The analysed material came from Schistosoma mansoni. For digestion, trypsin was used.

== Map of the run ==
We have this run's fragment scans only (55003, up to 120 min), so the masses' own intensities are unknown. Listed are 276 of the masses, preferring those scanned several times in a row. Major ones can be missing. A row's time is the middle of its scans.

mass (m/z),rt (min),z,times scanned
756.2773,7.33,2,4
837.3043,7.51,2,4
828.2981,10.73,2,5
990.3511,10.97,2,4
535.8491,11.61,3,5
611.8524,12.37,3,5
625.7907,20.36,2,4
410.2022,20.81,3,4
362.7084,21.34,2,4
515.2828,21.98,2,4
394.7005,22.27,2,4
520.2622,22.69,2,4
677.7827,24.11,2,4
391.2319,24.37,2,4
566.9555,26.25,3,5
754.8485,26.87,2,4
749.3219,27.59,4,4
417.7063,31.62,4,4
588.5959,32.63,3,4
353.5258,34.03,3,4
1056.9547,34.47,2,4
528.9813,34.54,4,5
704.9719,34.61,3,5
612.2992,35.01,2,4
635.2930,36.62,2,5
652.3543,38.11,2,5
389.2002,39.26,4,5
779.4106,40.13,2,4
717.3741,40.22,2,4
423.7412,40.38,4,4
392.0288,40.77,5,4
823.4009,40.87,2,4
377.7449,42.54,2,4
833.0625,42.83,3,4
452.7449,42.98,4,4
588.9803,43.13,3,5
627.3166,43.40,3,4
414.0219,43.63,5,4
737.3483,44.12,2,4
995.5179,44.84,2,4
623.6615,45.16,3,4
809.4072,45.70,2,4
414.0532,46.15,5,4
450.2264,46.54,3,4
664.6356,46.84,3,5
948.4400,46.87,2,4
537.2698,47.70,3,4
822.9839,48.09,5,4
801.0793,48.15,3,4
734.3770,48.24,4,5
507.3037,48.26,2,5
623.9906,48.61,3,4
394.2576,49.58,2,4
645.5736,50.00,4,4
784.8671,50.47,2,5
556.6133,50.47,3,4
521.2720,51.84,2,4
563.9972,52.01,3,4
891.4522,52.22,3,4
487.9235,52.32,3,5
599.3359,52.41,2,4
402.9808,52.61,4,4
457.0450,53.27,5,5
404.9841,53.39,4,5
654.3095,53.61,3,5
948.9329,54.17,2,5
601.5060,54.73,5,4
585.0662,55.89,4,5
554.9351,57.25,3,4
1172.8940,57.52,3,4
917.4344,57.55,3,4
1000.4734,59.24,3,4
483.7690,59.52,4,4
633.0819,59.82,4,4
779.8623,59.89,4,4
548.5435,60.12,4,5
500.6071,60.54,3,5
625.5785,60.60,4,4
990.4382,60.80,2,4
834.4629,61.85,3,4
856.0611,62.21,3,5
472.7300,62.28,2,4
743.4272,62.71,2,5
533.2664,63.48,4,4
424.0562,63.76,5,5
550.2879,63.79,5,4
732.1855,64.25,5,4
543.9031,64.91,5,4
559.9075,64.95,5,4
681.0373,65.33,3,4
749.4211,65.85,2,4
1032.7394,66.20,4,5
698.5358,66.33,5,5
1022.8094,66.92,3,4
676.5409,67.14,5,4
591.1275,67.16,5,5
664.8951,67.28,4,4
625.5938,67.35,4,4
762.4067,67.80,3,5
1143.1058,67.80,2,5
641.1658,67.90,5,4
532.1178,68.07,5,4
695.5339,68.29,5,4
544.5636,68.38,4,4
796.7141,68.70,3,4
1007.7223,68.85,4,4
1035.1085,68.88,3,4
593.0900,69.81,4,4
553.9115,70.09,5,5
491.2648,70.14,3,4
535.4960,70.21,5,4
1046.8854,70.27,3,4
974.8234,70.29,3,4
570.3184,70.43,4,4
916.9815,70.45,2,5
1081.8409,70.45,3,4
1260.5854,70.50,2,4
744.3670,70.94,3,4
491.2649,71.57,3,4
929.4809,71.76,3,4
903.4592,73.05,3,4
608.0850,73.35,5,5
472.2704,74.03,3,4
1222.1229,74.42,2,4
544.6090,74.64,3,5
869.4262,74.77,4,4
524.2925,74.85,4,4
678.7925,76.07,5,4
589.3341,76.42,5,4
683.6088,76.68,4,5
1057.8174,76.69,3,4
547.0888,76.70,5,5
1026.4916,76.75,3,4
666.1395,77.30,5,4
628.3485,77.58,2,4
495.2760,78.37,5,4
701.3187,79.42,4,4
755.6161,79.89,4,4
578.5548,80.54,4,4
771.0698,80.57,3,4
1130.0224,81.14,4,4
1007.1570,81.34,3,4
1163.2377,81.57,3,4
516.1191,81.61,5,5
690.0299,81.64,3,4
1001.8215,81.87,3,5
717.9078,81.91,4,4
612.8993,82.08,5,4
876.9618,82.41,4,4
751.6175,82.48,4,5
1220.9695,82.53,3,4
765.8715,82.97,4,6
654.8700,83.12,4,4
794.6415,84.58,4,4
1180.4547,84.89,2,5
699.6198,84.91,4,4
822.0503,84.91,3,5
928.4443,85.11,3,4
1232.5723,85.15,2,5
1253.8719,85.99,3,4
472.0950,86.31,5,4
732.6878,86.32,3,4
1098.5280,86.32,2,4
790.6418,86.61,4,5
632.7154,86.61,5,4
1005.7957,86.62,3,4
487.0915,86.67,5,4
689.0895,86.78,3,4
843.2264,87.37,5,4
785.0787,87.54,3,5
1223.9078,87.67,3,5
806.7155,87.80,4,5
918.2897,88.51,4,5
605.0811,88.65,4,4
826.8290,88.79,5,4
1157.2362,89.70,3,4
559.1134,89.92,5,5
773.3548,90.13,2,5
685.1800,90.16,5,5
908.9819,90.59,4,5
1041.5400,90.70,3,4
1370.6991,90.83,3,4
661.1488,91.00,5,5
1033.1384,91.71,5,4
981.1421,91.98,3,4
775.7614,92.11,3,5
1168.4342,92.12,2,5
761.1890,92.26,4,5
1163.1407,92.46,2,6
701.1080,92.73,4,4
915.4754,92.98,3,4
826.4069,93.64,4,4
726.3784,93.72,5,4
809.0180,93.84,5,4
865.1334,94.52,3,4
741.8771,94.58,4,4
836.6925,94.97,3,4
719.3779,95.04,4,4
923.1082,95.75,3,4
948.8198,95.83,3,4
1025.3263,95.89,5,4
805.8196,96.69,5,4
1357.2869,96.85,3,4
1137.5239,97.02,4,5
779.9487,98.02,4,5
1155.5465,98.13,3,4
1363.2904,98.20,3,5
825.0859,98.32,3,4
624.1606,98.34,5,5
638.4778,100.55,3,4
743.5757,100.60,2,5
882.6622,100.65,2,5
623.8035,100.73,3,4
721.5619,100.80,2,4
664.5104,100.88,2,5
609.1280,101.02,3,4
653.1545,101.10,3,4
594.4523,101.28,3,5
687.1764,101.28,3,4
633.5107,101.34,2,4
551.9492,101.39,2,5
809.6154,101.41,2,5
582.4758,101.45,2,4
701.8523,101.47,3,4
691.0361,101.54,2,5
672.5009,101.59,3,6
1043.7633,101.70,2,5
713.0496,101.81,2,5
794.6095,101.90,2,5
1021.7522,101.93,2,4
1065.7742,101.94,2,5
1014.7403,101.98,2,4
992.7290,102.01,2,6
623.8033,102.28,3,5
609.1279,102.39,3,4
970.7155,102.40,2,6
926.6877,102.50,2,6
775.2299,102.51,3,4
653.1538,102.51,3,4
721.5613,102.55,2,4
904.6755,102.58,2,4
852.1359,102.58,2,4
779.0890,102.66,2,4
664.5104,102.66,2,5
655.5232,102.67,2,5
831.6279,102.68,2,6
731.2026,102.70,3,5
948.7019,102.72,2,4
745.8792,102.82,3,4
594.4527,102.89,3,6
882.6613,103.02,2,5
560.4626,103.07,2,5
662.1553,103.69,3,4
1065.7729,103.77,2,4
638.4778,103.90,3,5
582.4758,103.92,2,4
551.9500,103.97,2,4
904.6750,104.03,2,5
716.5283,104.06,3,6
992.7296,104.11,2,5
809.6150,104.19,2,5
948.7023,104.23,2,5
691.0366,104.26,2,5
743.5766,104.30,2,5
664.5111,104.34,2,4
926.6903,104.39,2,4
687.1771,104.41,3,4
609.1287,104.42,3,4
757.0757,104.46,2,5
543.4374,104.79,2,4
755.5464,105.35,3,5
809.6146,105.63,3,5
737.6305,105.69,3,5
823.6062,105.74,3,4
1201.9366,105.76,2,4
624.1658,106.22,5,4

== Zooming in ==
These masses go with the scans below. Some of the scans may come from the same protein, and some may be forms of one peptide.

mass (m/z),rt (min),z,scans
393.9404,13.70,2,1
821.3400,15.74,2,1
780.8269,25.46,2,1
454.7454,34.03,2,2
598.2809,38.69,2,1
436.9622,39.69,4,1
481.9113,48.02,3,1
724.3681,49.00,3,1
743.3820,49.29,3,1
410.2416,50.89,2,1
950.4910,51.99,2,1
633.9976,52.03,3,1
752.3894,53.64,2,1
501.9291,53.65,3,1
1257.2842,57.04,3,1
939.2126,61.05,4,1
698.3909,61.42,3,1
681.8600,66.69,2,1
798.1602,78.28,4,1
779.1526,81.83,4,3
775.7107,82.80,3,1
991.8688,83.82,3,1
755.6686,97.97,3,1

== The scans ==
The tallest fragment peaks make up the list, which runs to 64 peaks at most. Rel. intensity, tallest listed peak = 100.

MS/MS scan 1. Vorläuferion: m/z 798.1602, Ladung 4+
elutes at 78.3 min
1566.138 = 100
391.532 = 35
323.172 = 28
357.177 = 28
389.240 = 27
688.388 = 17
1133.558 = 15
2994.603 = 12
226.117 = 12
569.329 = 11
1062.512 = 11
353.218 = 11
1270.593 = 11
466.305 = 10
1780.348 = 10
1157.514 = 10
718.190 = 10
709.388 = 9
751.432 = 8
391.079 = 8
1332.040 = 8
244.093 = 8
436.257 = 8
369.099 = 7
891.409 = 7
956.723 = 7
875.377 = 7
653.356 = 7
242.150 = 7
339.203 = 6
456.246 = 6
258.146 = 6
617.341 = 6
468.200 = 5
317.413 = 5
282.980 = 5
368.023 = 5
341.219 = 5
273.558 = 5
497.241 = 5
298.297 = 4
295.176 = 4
Assignments: 258.146 is y2-H2O+, 323.172 is internal-PPQ, 339.203 is internal-PQL, 341.219 is internal-VLQ, 357.177 is internal-LQD, 389.240 is y3+, 436.257 is internal-PPQL, 456.246 is internal-VLQD, 468.200 is internal-HAMQ, 569.329 is b5+, 688.388 is y6+, 751.432 is b7-H2O+, 1062.512 is y9+, 1133.558 is y10+
Proposed peptide: IVLQDISAPPQLSWNSGLHAMQDALDLEK
ID confidence: very likely, 90%
Not ruled out: nothing close
Source protein: Ferritin-1 heavy chain (SCM-1, P25319)

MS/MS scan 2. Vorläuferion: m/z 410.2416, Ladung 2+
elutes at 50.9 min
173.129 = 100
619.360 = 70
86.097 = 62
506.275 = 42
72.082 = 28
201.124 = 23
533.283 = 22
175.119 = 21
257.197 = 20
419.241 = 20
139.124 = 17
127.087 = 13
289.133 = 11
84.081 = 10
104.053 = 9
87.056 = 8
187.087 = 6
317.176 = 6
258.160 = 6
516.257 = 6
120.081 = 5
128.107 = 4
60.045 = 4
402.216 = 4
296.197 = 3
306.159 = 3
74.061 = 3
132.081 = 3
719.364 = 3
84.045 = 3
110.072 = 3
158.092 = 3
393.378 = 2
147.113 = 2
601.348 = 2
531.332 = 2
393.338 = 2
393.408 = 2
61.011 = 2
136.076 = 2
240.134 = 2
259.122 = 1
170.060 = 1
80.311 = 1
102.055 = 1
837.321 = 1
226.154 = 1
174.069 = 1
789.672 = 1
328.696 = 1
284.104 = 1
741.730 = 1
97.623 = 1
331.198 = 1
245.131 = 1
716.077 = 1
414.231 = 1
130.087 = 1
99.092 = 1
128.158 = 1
Assignments: 60.045 is a1+, 86.097 is imm. L/I, 104.053 is imm. M, 158.092 is y1-NH3+, 173.129 is a2+, 175.119 is y1+, 201.124 is b2+, 245.131 is y4-NH3++, 289.133 is y2-NH3+, 296.197 is b3-H2O+, 306.159 is y2+, 402.216 is y3-NH3+, 419.241 is y3+, 506.275 is y4+, 601.348 is y5-H2O+, 619.360 is y5+
Proposed peptide: SILSIMR
ID confidence: near certain, 99%
Not ruled out: nothing close
Source protein: Adenosine deaminase (A0A3Q0KEH2)

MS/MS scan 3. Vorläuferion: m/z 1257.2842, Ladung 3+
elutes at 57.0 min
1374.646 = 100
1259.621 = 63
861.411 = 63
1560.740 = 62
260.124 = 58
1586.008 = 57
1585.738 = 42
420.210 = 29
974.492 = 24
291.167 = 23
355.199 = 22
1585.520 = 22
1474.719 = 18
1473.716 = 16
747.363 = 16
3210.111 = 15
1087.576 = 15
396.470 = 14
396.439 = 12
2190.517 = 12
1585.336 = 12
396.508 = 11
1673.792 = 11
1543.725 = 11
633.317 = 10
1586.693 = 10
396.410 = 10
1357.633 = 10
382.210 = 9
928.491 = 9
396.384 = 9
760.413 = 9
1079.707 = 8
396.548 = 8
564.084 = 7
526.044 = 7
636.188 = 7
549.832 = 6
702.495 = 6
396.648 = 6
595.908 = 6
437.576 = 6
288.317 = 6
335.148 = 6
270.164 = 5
Assignments: 260.124 is b3+, 291.167 is y3+, 355.199 is b4-H2O+, 382.210 is internal-PANV, 420.210 is y4+, 633.317 is y6+, 747.363 is y7+, 861.411 is y8+, 974.492 is y9+, 1087.576 is y10+, 1259.621 is y12+, 1357.633 is y13-NH3+, 1374.646 is y13+, 1473.716 is y14+, 1474.719 is y14+ iso1, 1543.725 is y15-NH3+, 1560.740 is y15+
Proposed peptide: SATLPANVQHLSVM[Oxidation]SNSNTLQSVDGDLLNNNVEGSK
ID confidence: very likely, 90%
Not ruled out: nothing close
Source protein: Adducin related protein (A0A5K4EIA9)

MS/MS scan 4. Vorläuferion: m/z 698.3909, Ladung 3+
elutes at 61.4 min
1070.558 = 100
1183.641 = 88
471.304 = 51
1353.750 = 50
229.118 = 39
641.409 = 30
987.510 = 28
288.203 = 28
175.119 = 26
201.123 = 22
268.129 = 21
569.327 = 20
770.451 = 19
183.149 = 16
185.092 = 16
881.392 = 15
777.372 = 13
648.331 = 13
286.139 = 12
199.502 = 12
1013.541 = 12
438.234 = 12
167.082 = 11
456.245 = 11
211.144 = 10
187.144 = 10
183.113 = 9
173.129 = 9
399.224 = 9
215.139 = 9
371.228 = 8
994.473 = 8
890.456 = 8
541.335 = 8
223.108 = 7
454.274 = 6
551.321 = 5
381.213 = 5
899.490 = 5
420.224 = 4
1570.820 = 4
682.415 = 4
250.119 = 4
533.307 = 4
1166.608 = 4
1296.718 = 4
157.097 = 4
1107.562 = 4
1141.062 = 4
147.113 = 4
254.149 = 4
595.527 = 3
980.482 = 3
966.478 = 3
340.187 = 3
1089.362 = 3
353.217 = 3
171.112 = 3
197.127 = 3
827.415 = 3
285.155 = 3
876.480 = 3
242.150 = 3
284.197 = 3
Assignments: 157.097 is internal-PS-CO, 167.082 is internal-PS-H2O, 171.112 is internal-LG, 175.119 is y1+, 183.149 is internal-IP-CO, 185.092 is internal-PS, 187.144 is internal-TL-CO, 197.127 is internal-TL-H2O, 201.123 is a2+, 211.144 is internal-IP, 215.139 is internal-TL, 229.118 is b2+, 268.129 is internal-PST-H2O, 284.197 is internal-LGI, 285.155 is internal-IGN, 286.139 is internal-PST, 399.224 is internal-IPST, 454.274 is y4-NH3+, 456.245 is internal-PSTLG, 471.304 is y4+, 569.327 is internal-PSTLGI, 641.409 is y6+, 770.451 is y7+, 876.480 is y17++, 899.490 is y8+, 1013.541 is y9+, 1070.558 is y10+, 1166.608 is y11-NH3+, 1183.641 is y11+, 1296.718 is y12+, 1353.750 is y13+
Proposed peptide: IDIPSTLGIIGNEEGLPAKR
ID confidence: near certain, 99%
Not ruled out: nothing close
Source protein: Actin-like protein 6, acl6 (G4LXV8)

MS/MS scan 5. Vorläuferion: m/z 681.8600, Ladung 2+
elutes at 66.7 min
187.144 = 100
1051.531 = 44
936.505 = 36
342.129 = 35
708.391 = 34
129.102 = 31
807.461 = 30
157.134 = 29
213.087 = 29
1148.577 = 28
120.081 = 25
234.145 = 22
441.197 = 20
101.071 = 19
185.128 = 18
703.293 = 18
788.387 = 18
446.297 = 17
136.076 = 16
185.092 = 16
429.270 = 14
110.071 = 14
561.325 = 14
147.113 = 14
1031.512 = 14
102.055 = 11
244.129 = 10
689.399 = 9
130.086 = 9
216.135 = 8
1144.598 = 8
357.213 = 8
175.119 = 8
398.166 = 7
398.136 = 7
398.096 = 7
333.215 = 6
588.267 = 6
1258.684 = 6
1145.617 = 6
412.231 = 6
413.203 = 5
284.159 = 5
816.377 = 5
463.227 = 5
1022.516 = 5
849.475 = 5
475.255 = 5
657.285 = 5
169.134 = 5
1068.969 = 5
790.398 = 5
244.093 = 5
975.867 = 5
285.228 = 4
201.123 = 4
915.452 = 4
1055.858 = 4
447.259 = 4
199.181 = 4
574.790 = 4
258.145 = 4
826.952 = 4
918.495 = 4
Assignments: 102.055 is imm. E, 120.081 is imm. F, 129.102 is y1-H2O+, 130.086 is y1-NH3+, 147.113 is y1+, 185.092 is internal-PD-CO, 187.144 is a2+, 213.087 is internal-PD, 216.135 is y2-H2O+, 234.145 is y2+, 333.215 is y3+, 342.129 is internal-PDE, 429.270 is y4-NH3+, 441.197 is internal-PDEV, 446.297 is y4+, 475.255 is internal-VFDL, 561.325 is y5+, 574.790 is y10++, 588.267 is internal-PDEVF, 703.293 is internal-PDEVFD, 708.391 is y6+, 807.461 is y7+, 918.495 is y8-H2O+, 936.505 is y8+, 1051.531 is y9+, 1148.577 is y10+
Proposed peptide: TIPDEVFDLVSK
ID confidence: near certain, 99%
Not ruled out: nothing close
Source protein: 26S proteasome non-ATPase regulatory subunit 5 (A0A3Q0KKZ0)

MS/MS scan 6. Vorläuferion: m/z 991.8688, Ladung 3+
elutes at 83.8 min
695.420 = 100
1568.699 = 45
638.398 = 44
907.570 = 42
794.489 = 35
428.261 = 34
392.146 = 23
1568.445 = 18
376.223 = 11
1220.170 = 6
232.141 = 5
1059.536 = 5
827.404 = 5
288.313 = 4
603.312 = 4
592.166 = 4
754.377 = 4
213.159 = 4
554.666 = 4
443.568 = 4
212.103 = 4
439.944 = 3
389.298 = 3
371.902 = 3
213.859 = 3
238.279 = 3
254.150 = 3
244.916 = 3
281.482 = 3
Assignments: 212.103 is internal-NP, 213.159 is b2+, 232.141 is y2+, 254.150 is internal-VGP, 376.223 is b3+, 428.261 is y4+, 638.398 is y6+, 695.420 is y7+, 794.489 is y8+, 907.570 is y9+
Proposed peptide: LVYVSSAYNPSLDQTLDSILVGPIPVGR
ID confidence: very likely, 90%
Not ruled out: nothing close
Source protein: Putative anti-silencing protein (G4VR92)

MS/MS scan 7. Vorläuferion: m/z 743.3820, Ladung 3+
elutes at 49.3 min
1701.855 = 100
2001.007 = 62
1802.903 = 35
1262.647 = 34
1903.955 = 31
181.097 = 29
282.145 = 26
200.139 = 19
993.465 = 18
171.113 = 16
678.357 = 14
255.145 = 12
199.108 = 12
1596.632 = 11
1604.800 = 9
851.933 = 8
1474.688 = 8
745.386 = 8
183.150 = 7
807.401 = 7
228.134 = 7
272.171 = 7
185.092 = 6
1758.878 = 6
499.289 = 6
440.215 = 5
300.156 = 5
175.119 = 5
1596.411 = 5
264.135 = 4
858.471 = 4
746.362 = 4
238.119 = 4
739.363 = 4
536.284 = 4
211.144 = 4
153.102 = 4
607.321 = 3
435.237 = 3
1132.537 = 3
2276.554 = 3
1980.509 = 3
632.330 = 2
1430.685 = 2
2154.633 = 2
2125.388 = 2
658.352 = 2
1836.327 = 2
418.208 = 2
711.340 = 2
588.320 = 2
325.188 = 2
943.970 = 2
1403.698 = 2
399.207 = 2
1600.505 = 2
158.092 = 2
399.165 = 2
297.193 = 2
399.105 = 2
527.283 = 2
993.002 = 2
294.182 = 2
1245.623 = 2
Assignments: 158.092 is y1-NH3+, 171.113 is internal-GL, 175.119 is y1+, 181.097 is internal-PT-H2O, 183.150 is internal-LP-CO, 199.108 is internal-PT, 200.139 is a3+, 211.144 is internal-LP, 228.134 is b3+, 255.145 is y2-NH3+, 272.171 is y2+, 282.145 is internal-PTT-H2O, 297.193 is a4+, 300.156 is internal-PTT, 325.188 is b4+, 418.208 is y3-NH3+, 435.237 is y3+, 440.215 is internal-PIND, 499.289 is a6+, 527.283 is b6+, 536.284 is y4+, 607.321 is y5+, 678.357 is y6+, 746.362 is y13++, 807.401 is y7+, 943.970 is y17-NH3++, 993.465 is y9+, 1132.537 is y10-NH3+, 1245.623 is y11-NH3+, 1262.647 is y11+, 1474.688 is y13-NH3+, 1604.800 is y14+, 1701.855 is y15+, 1802.903 is y16+, 1903.955 is y17+, 2001.007 is y18+
Proposed peptide: GGLPTTPINDLRGEEAATYPR
ID confidence: near certain, 99%
Not ruled out: nothing close
Source protein: Adducin related protein (A0A5K4EIA9)

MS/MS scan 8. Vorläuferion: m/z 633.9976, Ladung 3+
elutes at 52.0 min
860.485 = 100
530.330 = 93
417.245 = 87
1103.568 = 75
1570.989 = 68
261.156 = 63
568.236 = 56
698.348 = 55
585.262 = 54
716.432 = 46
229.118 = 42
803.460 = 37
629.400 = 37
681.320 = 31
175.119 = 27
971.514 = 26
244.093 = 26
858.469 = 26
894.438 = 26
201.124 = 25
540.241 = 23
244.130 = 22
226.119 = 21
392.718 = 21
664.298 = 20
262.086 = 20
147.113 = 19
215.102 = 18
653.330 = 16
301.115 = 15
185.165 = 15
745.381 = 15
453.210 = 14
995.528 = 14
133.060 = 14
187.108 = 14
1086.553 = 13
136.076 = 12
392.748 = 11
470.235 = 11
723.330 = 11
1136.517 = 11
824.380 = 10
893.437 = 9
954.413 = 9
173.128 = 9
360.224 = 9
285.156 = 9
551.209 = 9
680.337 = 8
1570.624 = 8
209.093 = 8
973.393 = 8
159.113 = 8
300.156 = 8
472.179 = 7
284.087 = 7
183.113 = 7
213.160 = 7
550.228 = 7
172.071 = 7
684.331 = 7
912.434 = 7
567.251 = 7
Assignments: 147.113 is y1+, 159.113 is internal-SV-CO, 172.071 is internal-NG, 185.165 is internal-IV-CO, 187.108 is internal-SV, 201.124 is a2+, 213.160 is internal-IV, 215.102 is internal-VD, 229.118 is b2+, 244.093 is internal-DQ, 244.130 is y2-NH3+, 261.156 is y2+, 285.156 is internal-GNI, 300.156 is b3+, 301.115 is internal-DAN, 360.224 is y3+, 417.245 is y4+, 453.210 is b5-H2O+, 530.330 is y5+, 567.251 is b6-H2O+, 568.236 is b6-NH3+, 585.262 is b6+, 629.400 is y6+, 680.337 is b7-H2O+, 681.320 is b7-NH3+, 698.348 is b7+, 716.432 is y7+, 803.460 is y8+, 860.485 is y9+, 894.438 is b9-H2O+, 971.514 is y10-NH3+, 1086.553 is y11-NH3+, 1103.568 is y11+
Proposed peptide: IDANGNIVDQGSSVLGVNK
ID confidence: near certain, 99%
Not ruled out: nothing close
Source protein: Adducin related protein (A0A5K4EIA9)

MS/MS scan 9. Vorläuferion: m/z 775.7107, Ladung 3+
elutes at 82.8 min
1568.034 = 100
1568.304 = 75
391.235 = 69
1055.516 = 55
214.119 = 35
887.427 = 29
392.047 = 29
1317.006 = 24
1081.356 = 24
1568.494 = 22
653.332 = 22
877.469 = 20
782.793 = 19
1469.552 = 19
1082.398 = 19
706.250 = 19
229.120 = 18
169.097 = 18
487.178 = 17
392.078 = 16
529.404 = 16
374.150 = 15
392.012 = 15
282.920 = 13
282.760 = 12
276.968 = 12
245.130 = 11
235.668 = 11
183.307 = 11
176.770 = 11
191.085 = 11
Assignments: 214.119 is b2+, 374.150 is internal-C[Carbamidomethyl]NV, 391.235 is y3+, 653.332 is y5+, 887.427 is y7+, 1055.516 is y9+
Proposed peptide: VNIC[Carbamidomethyl]NVEVLDNPASFFDPFK
ID confidence: very likely, 90%
Not ruled out: nothing close
Source protein: Putative anti-silencing protein (G4VR92)

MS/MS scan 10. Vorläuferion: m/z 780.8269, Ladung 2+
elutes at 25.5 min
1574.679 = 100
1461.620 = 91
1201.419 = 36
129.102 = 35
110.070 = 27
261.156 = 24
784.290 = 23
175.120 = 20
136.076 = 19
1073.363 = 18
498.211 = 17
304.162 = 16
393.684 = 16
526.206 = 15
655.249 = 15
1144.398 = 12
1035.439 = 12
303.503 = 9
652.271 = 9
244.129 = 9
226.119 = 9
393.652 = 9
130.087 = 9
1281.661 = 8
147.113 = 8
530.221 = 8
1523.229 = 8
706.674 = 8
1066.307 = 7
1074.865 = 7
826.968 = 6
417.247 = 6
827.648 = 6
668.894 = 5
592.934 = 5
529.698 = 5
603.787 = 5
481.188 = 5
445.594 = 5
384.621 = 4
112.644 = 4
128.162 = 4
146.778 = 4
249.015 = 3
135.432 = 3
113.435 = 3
Assignments: 110.070 is imm. H, 129.102 is y1-H2O+, 130.087 is y1-NH3+, 136.076 is imm. Y, 147.113 is y1+, 244.129 is y2-NH3+, 261.156 is y2+, 417.247 is y4+, 498.211 is a4+, 526.206 is b4+, 655.249 is b5+, 784.290 is b6+, 1035.439 is y9+, 1073.363 is b8+, 1144.398 is b9+, 1201.419 is b10+
Proposed peptide: [Gln->pyro-Glu]-QNYHEEC[Carbamidomethyl]EAGVNK
ID confidence: near certain, 99%
Not ruled out: nothing close
Source protein: Ferritin-1 heavy chain (SCM-1, P25319)

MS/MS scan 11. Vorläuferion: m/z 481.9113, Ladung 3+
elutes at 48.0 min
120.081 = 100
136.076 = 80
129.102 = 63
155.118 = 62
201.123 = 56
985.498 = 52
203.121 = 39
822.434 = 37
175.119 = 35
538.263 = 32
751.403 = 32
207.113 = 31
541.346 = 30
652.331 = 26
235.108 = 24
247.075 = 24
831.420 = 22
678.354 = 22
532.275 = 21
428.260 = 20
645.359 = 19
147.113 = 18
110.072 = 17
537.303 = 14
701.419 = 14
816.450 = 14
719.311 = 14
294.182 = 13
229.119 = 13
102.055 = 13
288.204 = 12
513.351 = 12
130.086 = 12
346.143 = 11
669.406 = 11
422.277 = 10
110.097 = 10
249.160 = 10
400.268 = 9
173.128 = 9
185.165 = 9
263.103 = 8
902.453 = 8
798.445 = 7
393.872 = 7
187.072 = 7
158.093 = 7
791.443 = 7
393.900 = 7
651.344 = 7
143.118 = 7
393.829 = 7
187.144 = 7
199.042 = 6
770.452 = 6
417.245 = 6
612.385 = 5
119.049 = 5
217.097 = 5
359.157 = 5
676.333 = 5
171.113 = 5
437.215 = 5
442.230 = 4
Assignments: 120.081 is imm. F, 129.102 is y1-H2O+, 130.086 is y1-NH3+, 136.076 is imm. Y, 147.113 is y1+, 203.121 is a2+, 294.182 is y2+, 346.143 is b3+, 359.157 is internal-DDK, 422.277 is y3+, 537.303 is y4+, 652.331 is y5+, 751.403 is y6+, 822.434 is y7+, 985.498 is y8+
Proposed peptide: VMDIYAVDDKFK
ID confidence: near certain, 99%
Not ruled out: nothing close
Source protein: Putative cyclin (G4V5I6)
Probably mixed in: RATVLAGELDELR, charge 3, m/z 481.60; its peaks: 175.119 is y1+, 288.204 is y2+, 417.245 is y3+, 428.260 is b4+, 532.275 is y4+, 541.346 is b5+, 612.385 is b6+, 645.359 is y5+, 669.406 is b7+, 798.445 is b8+, 831.420 is y7+, 902.453 is y8+

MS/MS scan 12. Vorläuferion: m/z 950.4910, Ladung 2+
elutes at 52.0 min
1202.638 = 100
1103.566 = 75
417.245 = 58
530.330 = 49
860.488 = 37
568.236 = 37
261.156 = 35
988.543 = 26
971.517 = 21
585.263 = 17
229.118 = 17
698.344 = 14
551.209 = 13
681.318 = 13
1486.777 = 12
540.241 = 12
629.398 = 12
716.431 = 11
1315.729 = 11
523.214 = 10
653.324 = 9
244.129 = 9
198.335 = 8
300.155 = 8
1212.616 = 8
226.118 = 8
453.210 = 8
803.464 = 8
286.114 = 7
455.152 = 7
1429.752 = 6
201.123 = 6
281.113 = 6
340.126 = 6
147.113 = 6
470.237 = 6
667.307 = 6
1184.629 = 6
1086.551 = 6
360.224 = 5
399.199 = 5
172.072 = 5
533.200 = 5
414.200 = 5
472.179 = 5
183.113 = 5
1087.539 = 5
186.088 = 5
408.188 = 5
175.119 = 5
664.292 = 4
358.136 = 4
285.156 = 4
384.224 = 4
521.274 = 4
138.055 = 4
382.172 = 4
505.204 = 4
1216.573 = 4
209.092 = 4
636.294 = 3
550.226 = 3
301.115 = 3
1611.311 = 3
The same neutral mass as scan 8, at another charge and at about the same time. Recurring here: that scan's y3+, y4+, y5+, y6+, y7+, y8+, y9+ and y11+.
Assignments: 147.113 is y1+, 172.072 is internal-NG, 186.088 is internal-AN, 201.123 is a2+, 229.118 is b2+, 244.129 is y2-NH3+, 261.156 is y2+, 285.156 is internal-GNI, 286.114 is internal-NGN, 300.155 is b3+, 301.115 is internal-DAN, 358.136 is internal-DANG, 360.224 is y3+, 384.224 is internal-GNIV, 399.199 is internal-NGNI, 414.200 is b4+, 417.245 is y4+, 453.210 is b5-H2O+, 530.330 is y5+, 568.236 is b6-NH3+, 585.263 is b6+, 629.398 is y6+, 681.318 is b7-NH3+, 698.344 is b7+, 716.431 is y7+, 803.464 is y8+, 860.488 is y9+, 971.517 is y10-NH3+, 988.543 is y10+, 1086.551 is y11-NH3+, 1103.566 is y11+, 1184.629 is y12-H2O+, 1202.638 is y12+, 1315.729 is y13+, 1486.777 is y15+
Proposed peptide: IDANGNIVDQGSSVLGVNK
ID confidence: near certain, 99%
Not ruled out: nothing close
Source protein: Adducin related protein (A0A5K4EIA9)

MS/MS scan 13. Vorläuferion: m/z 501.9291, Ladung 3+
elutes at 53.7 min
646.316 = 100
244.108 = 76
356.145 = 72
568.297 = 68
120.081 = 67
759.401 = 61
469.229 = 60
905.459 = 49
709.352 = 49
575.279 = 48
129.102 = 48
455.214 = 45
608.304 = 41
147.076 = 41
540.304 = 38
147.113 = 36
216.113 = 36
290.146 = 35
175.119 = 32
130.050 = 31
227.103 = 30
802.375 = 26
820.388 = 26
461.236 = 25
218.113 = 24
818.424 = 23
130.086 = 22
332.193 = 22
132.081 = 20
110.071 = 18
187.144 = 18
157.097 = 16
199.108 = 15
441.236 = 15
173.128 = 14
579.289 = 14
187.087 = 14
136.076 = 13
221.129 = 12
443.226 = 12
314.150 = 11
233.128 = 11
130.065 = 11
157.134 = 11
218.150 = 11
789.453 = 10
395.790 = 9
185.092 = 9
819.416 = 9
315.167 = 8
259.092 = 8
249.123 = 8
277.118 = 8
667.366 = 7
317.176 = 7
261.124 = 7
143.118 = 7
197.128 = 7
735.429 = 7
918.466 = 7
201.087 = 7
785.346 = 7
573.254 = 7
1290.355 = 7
Assignments: 120.081 is imm. F, 129.102 is y1-H2O+, 130.086 is y1-NH3+, 147.113 is y1+, 197.128 is b2+, 218.150 is y2+, 315.167 is y3-NH3+, 332.193 is y3+, 356.145 is internal-PEE, 443.226 is y4-H2O+, 455.214 is b4+, 461.236 is y4+, 469.229 is internal-PEEI, 540.304 is a5+, 568.297 is b5+, 608.304 is y5+, 667.366 is b6+, 709.352 is y6+, 820.388 is y7-NH3+, 918.466 is y8-H2O+
Proposed peptide: VPEEIVQTFENAK
ID confidence: near certain, 99%
Not ruled out: nothing close
Source protein: Adenosine deaminase (A0A3Q0KEH2)

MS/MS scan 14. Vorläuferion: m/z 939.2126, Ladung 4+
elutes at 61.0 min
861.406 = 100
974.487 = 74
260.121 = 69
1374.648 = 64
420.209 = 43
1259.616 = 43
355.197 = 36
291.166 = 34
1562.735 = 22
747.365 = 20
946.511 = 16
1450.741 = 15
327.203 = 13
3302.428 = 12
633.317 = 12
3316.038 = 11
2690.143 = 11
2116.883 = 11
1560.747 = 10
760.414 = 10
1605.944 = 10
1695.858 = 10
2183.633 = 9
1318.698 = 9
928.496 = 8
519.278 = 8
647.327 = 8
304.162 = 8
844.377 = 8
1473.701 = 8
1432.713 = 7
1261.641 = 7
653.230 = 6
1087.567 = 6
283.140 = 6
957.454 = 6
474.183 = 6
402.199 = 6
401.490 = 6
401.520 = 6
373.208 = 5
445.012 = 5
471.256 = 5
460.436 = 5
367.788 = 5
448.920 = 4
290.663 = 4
Relative to scan 3, the neutral mass is about 16.01 Da lighter. Recurring here: scan 3's y7+, y8+, y9+, y10+, y12+, y13+, y14+ and y15+.
Assignments: 260.121 is b3+, 283.140 is internal-PAN, 291.166 is y3+, 355.197 is b4-H2O+, 373.208 is b4+, 402.199 is y4-H2O+, 420.209 is y4+, 519.278 is y5+, 633.317 is y6+, 647.327 is internal-PANVQH, 747.365 is y7+, 844.377 is y8-NH3+, 861.406 is y8+, 957.454 is y9-NH3+, 974.487 is y9+, 1087.567 is y10+, 1259.616 is y12+, 1318.698 is b13+, 1374.648 is y13+, 1432.713 is b14-NH3+, 1473.701 is y14+, 1560.747 is y15+
Proposed peptide: SATLPANVQHLSVMSNSNTLQSVDGDLLNNNVEGSK
ID confidence: very likely, 90%
Not ruled out: nothing close
Source protein: Adducin related protein (A0A5K4EIA9)

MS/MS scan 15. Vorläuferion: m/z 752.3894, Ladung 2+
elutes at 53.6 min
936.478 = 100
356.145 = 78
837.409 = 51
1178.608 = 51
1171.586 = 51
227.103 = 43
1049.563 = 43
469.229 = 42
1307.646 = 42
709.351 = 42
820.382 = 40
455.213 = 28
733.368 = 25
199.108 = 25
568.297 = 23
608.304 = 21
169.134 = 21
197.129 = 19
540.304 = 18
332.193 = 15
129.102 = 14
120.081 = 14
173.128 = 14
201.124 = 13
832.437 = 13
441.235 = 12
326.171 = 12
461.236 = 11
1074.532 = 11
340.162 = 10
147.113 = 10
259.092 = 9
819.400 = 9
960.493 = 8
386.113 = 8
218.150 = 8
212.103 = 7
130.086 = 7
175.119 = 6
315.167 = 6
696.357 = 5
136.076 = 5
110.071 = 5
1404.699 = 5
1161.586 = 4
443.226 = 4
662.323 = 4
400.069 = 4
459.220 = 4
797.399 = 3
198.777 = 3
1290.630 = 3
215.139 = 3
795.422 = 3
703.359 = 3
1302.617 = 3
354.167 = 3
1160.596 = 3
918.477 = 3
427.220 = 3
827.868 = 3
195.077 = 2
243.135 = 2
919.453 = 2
Same neutral mass as scan 13, at another charge and at about the same time. Recurring here: that scan's b4+, b5+, y1+, y2+, y3+, y4+, y5+ and y6+.
Assignments: 120.081 is imm. F, 129.102 is y1-H2O+, 130.086 is y1-NH3+, 147.113 is y1+, 169.134 is a2+, 197.129 is b2+, 199.108 is internal-PE-CO, 201.124 is y2-NH3+, 215.139 is internal-EI-CO, 218.150 is y2+, 227.103 is internal-PE, 243.135 is internal-EI, 259.092 is internal-EE, 315.167 is y3-NH3+, 326.171 is b3+, 332.193 is y3+, 356.145 is internal-PEE, 427.220 is a4+, 443.226 is y4-H2O+, 455.213 is b4+, 461.236 is y4+, 469.229 is internal-PEEI, 540.304 is a5+, 568.297 is b5+, 608.304 is y5+, 696.357 is internal-PEEIVQ, 709.351 is y6+, 795.422 is b7+, 819.400 is y7-H2O+, 820.382 is y7-NH3+, 837.409 is y7+, 919.453 is y8-NH3+, 936.478 is y8+, 1049.563 is y9+, 1160.596 is y10-H2O+, 1161.586 is y10-NH3+, 1178.608 is y10+, 1290.630 is y11-NH3+, 1307.646 is y11+, 1404.699 is y12+
Proposed peptide: VPEEIVQTFENAK
ID confidence: near certain, 99%
Not ruled out: nothing close
Source protein: Adenosine deaminase (A0A3Q0KEH2)

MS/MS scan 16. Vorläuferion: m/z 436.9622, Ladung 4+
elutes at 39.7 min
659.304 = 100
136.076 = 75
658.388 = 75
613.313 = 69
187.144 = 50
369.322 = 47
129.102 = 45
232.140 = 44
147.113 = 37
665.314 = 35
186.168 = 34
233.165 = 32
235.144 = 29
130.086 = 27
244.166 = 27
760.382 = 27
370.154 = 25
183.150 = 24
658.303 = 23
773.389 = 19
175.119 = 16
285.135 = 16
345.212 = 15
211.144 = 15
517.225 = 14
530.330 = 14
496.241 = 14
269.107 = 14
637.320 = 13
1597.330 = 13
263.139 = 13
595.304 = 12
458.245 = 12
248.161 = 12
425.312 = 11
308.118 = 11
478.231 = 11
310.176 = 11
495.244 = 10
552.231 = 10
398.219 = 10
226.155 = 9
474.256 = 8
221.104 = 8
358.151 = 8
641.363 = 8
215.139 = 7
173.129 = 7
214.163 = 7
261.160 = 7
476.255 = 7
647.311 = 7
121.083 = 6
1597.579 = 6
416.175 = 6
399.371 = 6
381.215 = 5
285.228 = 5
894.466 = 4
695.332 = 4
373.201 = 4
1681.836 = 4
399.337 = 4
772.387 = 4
Assignments: 129.102 is y1-H2O+, 130.086 is y1-NH3+, 136.076 is imm. Y, 147.113 is y1+, 310.176 is y2+, 381.215 is y3+, 478.231 is y4-NH3+, 637.320 is a6+, 647.311 is b6-H2O+, 665.314 is b6+, 760.382 is b7-H2O+
Proposed peptide: IGHGYHILDDENAYK
ID confidence: very likely, 90%
Not ruled out: nothing close
Source protein: Adenosine deaminase (A0A3Q0KEH2)

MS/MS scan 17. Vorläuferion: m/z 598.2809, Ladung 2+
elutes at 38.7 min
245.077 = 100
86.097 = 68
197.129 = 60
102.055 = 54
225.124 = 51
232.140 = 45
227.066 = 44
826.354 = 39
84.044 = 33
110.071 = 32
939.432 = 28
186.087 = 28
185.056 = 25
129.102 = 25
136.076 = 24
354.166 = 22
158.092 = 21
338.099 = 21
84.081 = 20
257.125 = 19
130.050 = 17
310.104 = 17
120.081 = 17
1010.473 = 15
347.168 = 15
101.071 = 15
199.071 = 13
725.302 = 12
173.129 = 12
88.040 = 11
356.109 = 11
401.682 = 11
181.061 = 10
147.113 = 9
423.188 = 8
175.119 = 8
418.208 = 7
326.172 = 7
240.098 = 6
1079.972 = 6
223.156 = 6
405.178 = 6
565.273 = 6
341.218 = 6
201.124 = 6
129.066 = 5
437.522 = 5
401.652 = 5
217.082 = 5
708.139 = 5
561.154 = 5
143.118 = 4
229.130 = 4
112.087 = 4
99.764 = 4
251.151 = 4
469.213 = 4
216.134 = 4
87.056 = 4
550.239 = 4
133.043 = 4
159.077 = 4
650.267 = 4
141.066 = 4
Assignments: 86.097 is imm. L/I, 87.056 is a1+, 112.087 is imm. R-NH3, 120.081 is imm. F, 133.043 is imm. C(cam), 158.092 is a2+, 175.119 is y1+, 186.087 is b2+, 229.130 is a3+, 232.140 is y2+, 240.098 is b3-NH3+, 257.125 is b3+, 347.168 is y3+, 418.208 is y4+, 565.273 is y5+, 725.302 is y6+, 826.354 is y7+, 939.432 is y8+, 1010.473 is y9+
Proposed peptide: NAALTC[Carbamidomethyl]FAN[Deamidated]GR
ID confidence: near certain, 99%
Not ruled out: nothing close
Source protein: Actin-like protein 6, acl6 (G4LXV8)

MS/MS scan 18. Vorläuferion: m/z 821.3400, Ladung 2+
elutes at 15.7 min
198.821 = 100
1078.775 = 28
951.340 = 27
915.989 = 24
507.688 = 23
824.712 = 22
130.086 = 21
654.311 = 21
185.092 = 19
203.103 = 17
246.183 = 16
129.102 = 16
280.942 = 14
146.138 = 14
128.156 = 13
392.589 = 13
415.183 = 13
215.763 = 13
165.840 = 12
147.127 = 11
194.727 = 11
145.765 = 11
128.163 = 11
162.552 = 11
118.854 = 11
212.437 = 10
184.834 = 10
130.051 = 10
Assignments: none
Proposed peptide: none found

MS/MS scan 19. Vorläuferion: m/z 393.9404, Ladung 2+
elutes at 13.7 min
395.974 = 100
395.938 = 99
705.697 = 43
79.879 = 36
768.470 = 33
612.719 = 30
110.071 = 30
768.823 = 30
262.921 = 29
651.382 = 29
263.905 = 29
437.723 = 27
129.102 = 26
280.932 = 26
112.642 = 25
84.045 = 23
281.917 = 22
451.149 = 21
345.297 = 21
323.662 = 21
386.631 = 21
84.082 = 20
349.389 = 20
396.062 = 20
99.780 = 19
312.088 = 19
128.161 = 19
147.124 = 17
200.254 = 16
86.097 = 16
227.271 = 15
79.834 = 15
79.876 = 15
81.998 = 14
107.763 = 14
Assignments: none
Proposed peptide: no confident match

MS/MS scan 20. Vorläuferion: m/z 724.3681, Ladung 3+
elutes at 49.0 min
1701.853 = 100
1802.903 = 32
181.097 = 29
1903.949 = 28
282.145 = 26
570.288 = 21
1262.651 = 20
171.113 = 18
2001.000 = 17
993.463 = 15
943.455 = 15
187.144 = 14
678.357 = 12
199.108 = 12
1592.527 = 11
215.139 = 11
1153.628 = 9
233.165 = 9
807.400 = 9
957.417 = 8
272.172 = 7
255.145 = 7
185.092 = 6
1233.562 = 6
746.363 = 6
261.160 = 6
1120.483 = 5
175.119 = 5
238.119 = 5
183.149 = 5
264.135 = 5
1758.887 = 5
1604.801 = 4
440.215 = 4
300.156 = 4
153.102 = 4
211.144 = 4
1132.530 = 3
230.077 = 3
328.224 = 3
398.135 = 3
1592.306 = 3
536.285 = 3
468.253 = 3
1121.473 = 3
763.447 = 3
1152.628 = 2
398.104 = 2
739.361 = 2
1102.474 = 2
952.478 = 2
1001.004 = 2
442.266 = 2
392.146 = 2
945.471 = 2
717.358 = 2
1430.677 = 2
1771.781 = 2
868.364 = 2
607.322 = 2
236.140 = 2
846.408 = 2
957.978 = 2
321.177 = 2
Against scan 7, the neutral mass is about 57.04 Da lighter. Recurring here: scan 7's y9+, y11+, y13++, y14+, y15+, y16+, y17+ and y18+.
Assignments: 153.102 is b2-H2O+, 171.113 is b2+, 175.119 is y1+, 181.097 is internal-PT-H2O, 183.149 is internal-LP-CO, 199.108 is internal-PT, 211.144 is internal-LP, 230.077 is internal-ND, 255.145 is y2-NH3+, 272.172 is y2+, 282.145 is internal-PTT-H2O, 300.156 is internal-PTT, 440.215 is internal-PIND, 536.285 is y4+, 607.322 is y5+, 678.357 is y6+, 746.363 is y13++, 807.400 is y7+, 952.478 is y17++, 993.463 is y9+, 1001.004 is y18++, 1132.530 is y10-NH3+, 1262.651 is y11+, 1604.801 is y14+, 1701.853 is y15+, 1802.903 is y16+, 1903.949 is y17+, 2001.000 is y18+
Proposed peptide: GLPTTPINDLRGEEAATYPR
ID confidence: very likely, 90%
Not ruled out: nothing close
Source protein: Adducin related protein (A0A5K4EIA9)

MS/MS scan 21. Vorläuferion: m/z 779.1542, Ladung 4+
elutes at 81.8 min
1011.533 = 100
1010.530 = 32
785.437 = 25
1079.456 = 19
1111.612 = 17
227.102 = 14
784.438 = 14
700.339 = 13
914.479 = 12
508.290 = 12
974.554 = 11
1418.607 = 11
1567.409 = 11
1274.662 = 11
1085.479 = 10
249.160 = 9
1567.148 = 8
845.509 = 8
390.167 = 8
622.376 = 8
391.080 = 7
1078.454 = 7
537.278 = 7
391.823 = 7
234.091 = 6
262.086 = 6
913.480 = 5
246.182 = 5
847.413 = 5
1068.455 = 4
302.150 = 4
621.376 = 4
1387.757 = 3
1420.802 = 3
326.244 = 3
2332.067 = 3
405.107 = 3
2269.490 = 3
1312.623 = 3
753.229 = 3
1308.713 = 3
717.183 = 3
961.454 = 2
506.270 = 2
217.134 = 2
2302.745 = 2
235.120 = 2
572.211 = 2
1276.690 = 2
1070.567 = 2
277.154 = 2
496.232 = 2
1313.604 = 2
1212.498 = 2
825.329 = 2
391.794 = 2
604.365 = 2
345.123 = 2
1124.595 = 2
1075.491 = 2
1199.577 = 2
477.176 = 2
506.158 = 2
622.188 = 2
Assignments: 234.091 is a2+, 246.182 is y2+, 262.086 is b2+, 345.123 is b3-H2O+, 477.176 is b4+, 604.365 is y6+, 825.329 is b7+, 845.509 is y8+, 974.554 is y9+, 1068.455 is b9-NH3+, 1085.479 is b9+, 1111.612 is y10+, 1274.662 is y11+, 1312.623 is b11+, 1387.757 is y12+
Proposed peptide: C[Carbamidomethyl]TTNPNHFLINPFGLLYHEIQASSLVK
ID confidence: very likely, 90%
Not ruled out: nothing close
Source protein: Adducin related protein (A0A5K4EIA9)
Probably mixed in: VLIMDTC[Carbamidomethyl]EDMIPEYLSFVR, charge 3, m/z 777.71; its peaks: 326.244 is b3+, 508.290 is y4+, 621.376 is y5+, 784.438 is y6+, 913.480 is y7+, 1010.530 is y8+

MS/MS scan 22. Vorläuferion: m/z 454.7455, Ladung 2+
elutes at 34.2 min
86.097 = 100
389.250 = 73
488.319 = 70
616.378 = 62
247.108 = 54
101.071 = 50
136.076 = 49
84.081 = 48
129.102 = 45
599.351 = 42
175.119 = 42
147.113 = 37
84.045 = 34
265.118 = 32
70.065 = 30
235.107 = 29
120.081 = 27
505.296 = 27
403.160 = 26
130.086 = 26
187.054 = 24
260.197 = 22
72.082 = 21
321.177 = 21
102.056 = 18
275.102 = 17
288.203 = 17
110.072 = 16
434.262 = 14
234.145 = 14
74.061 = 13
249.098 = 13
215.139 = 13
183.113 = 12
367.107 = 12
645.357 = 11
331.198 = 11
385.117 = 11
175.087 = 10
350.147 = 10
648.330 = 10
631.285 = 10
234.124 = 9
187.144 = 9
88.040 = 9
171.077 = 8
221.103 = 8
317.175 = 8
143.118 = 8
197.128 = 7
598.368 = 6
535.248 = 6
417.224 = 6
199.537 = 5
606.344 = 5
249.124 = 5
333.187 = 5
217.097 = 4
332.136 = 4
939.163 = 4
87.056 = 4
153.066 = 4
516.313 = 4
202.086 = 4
Assignments: 72.082 is imm. V, 74.061 is imm. T, 84.045 is imm. E-H2O, 86.097 is imm. L/I, 101.071 is imm. Q, 102.056 is a1+, 136.076 is imm. Y, 175.119 is y1+, 187.144 is internal-TL-CO, 197.128 is internal-TL-H2O, 215.139 is internal-TL, 265.118 is a2+, 275.102 is b2-H2O+, 288.203 is y2+, 389.250 is y3+, 403.160 is b3-H2O+, 488.319 is y4+, 598.368 is y5-H2O+, 599.351 is y5-NH3+, 616.378 is y5+
Proposed peptide: EYQVTLR
ID confidence: very likely, 90%
Not ruled out: [Gln->pyro-Glu]-QHTLADLK - long shot, 5%
More than one peptide fits the precursor and some of the fragments.

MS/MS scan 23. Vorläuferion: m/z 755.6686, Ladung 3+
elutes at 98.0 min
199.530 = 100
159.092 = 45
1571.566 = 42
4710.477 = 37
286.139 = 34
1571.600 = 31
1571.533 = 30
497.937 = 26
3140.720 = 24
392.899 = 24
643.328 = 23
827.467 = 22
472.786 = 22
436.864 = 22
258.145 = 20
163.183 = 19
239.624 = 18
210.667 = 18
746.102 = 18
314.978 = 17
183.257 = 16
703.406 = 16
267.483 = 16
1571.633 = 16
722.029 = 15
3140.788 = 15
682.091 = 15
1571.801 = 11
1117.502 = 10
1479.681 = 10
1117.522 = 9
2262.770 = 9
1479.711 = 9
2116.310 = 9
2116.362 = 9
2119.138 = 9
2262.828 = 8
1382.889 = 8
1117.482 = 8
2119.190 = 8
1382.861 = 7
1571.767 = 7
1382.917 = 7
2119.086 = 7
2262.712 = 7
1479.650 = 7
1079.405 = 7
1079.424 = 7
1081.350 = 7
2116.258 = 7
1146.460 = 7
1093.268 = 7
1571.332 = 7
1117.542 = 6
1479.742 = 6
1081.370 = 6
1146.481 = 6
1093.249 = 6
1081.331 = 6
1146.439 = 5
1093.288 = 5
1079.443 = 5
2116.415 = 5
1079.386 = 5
Assignments: 159.092 is imm. W, 258.145 is a3+, 286.139 is b3+, 643.328 is y5+, 1117.522 is y9+
Proposed peptide: DGLIDDWDAFEDVMSHMLR
ID confidence: toss-up, 60%
Not ruled out: nothing close
Source protein: Actin-like protein 6, acl6 (G4LXV8), if the peptide is right

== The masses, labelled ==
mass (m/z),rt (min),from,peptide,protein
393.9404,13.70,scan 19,not assigned,-
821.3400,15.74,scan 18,not assigned,-
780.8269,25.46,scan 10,[Gln->pyro-Glu]-QNYHEEC[Carbamidomethyl]EAGVNK,SCM-1
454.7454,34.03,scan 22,EYQVTLR,-
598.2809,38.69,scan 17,NAALTC[Carbamidomethyl]FAN[Deamidated]GR,"Actin-like protein 6, acl6 (G4LXV8)"
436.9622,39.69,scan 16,IGHGYHILDDENAYK,Adenosine deaminase (A0A3Q0KEH2)
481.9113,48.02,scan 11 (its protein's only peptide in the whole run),VMDIYAVDDKFK,Putative cyclin (G4V5I6) (rests on one peptide)
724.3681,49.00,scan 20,GLPTTPINDLRGEEAATYPR,Adducin related protein (A0A5K4EIA9)
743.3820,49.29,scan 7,GGLPTTPINDLRGEEAATYPR,Adducin related protein (A0A5K4EIA9)
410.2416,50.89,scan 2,SILSIMR,Adenosine deaminase (A0A3Q0KEH2)
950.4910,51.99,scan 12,IDANGNIVDQGSSVLGVNK,Adducin related protein (A0A5K4EIA9)
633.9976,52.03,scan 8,IDANGNIVDQGSSVLGVNK,Adducin related protein (A0A5K4EIA9)
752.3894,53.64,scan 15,VPEEIVQTFENAK,Adenosine deaminase (A0A3Q0KEH2)
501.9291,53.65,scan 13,VPEEIVQTFENAK,Adenosine deaminase (A0A3Q0KEH2)
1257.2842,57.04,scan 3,SATLPANVQHLSVM[Oxidation]SNSNTLQSVDGDLLNNNVEGSK,Adducin related protein (A0A5K4EIA9)
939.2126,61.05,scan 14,SATLPANVQHLSVMSNSNTLQSVDGDLLNNNVEGSK,Adducin related protein (A0A5K4EIA9)
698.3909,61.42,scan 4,IDIPSTLGIIGNEEGLPAKR,"Actin-like protein 6, acl6 (G4LXV8)"
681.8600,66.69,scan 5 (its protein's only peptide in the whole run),TIPDEVFDLVSK,26S proteasome non-ATPase regulatory subunit 5 (A0A3Q0KKZ0) (rests on one peptide)
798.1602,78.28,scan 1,IVLQDISAPPQLSWNSGLHAMQDALDLEK,SCM-1
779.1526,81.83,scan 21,C[Carbamidomethyl]TTNPNHFLINPFGLLYHEIQASSLVK,Adducin related protein (A0A5K4EIA9)
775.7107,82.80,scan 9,VNIC[Carbamidomethyl]NVEVLDNPASFFDPFK,Putative anti-silencing protein (G4VR92)
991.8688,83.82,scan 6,LVYVSSAYNPSLDQTLDSILVGPIPVGR,Putative anti-silencing protein (G4VR92)
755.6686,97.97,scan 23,DGLIDDWDAFEDVMSHMLR (uncertain),"Actin-like protein 6, acl6 (G4LXV8), if the peptide is right"

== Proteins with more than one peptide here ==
- Scans 1 and 10: 2 peptides of Ferritin-1 heavy chain (SCM-1, P25319). These scans cover residues 6-18 and 76-104 of its 173 residues.
- Scans 2, 13, 15 and 16: 3 peptides of Adenosine deaminase (A0A3Q0KEH2). These scans cover residues 137-143, 181-193 and 224-238 of its 348 residues.
- Scans 3, 7, 8, 12, 14, 20 and 21: 5 peptides of Adducin related protein (A0A5K4EIA9). These scans cover residues 72-92, 125-170 and 557-592 of its 615 residues.
- Scans 4 and 17: 2 peptides of Actin-like protein 6, acl6 (G4LXV8). These scans cover residues 29-48 and 133-143 of its 409 residues. Scan 23 may belong here too.
- Scans 6 and 9: 2 peptides of Putative anti-silencing protein (G4VR92). These scans cover residues 4-23 and 42-69 of its 236 residues.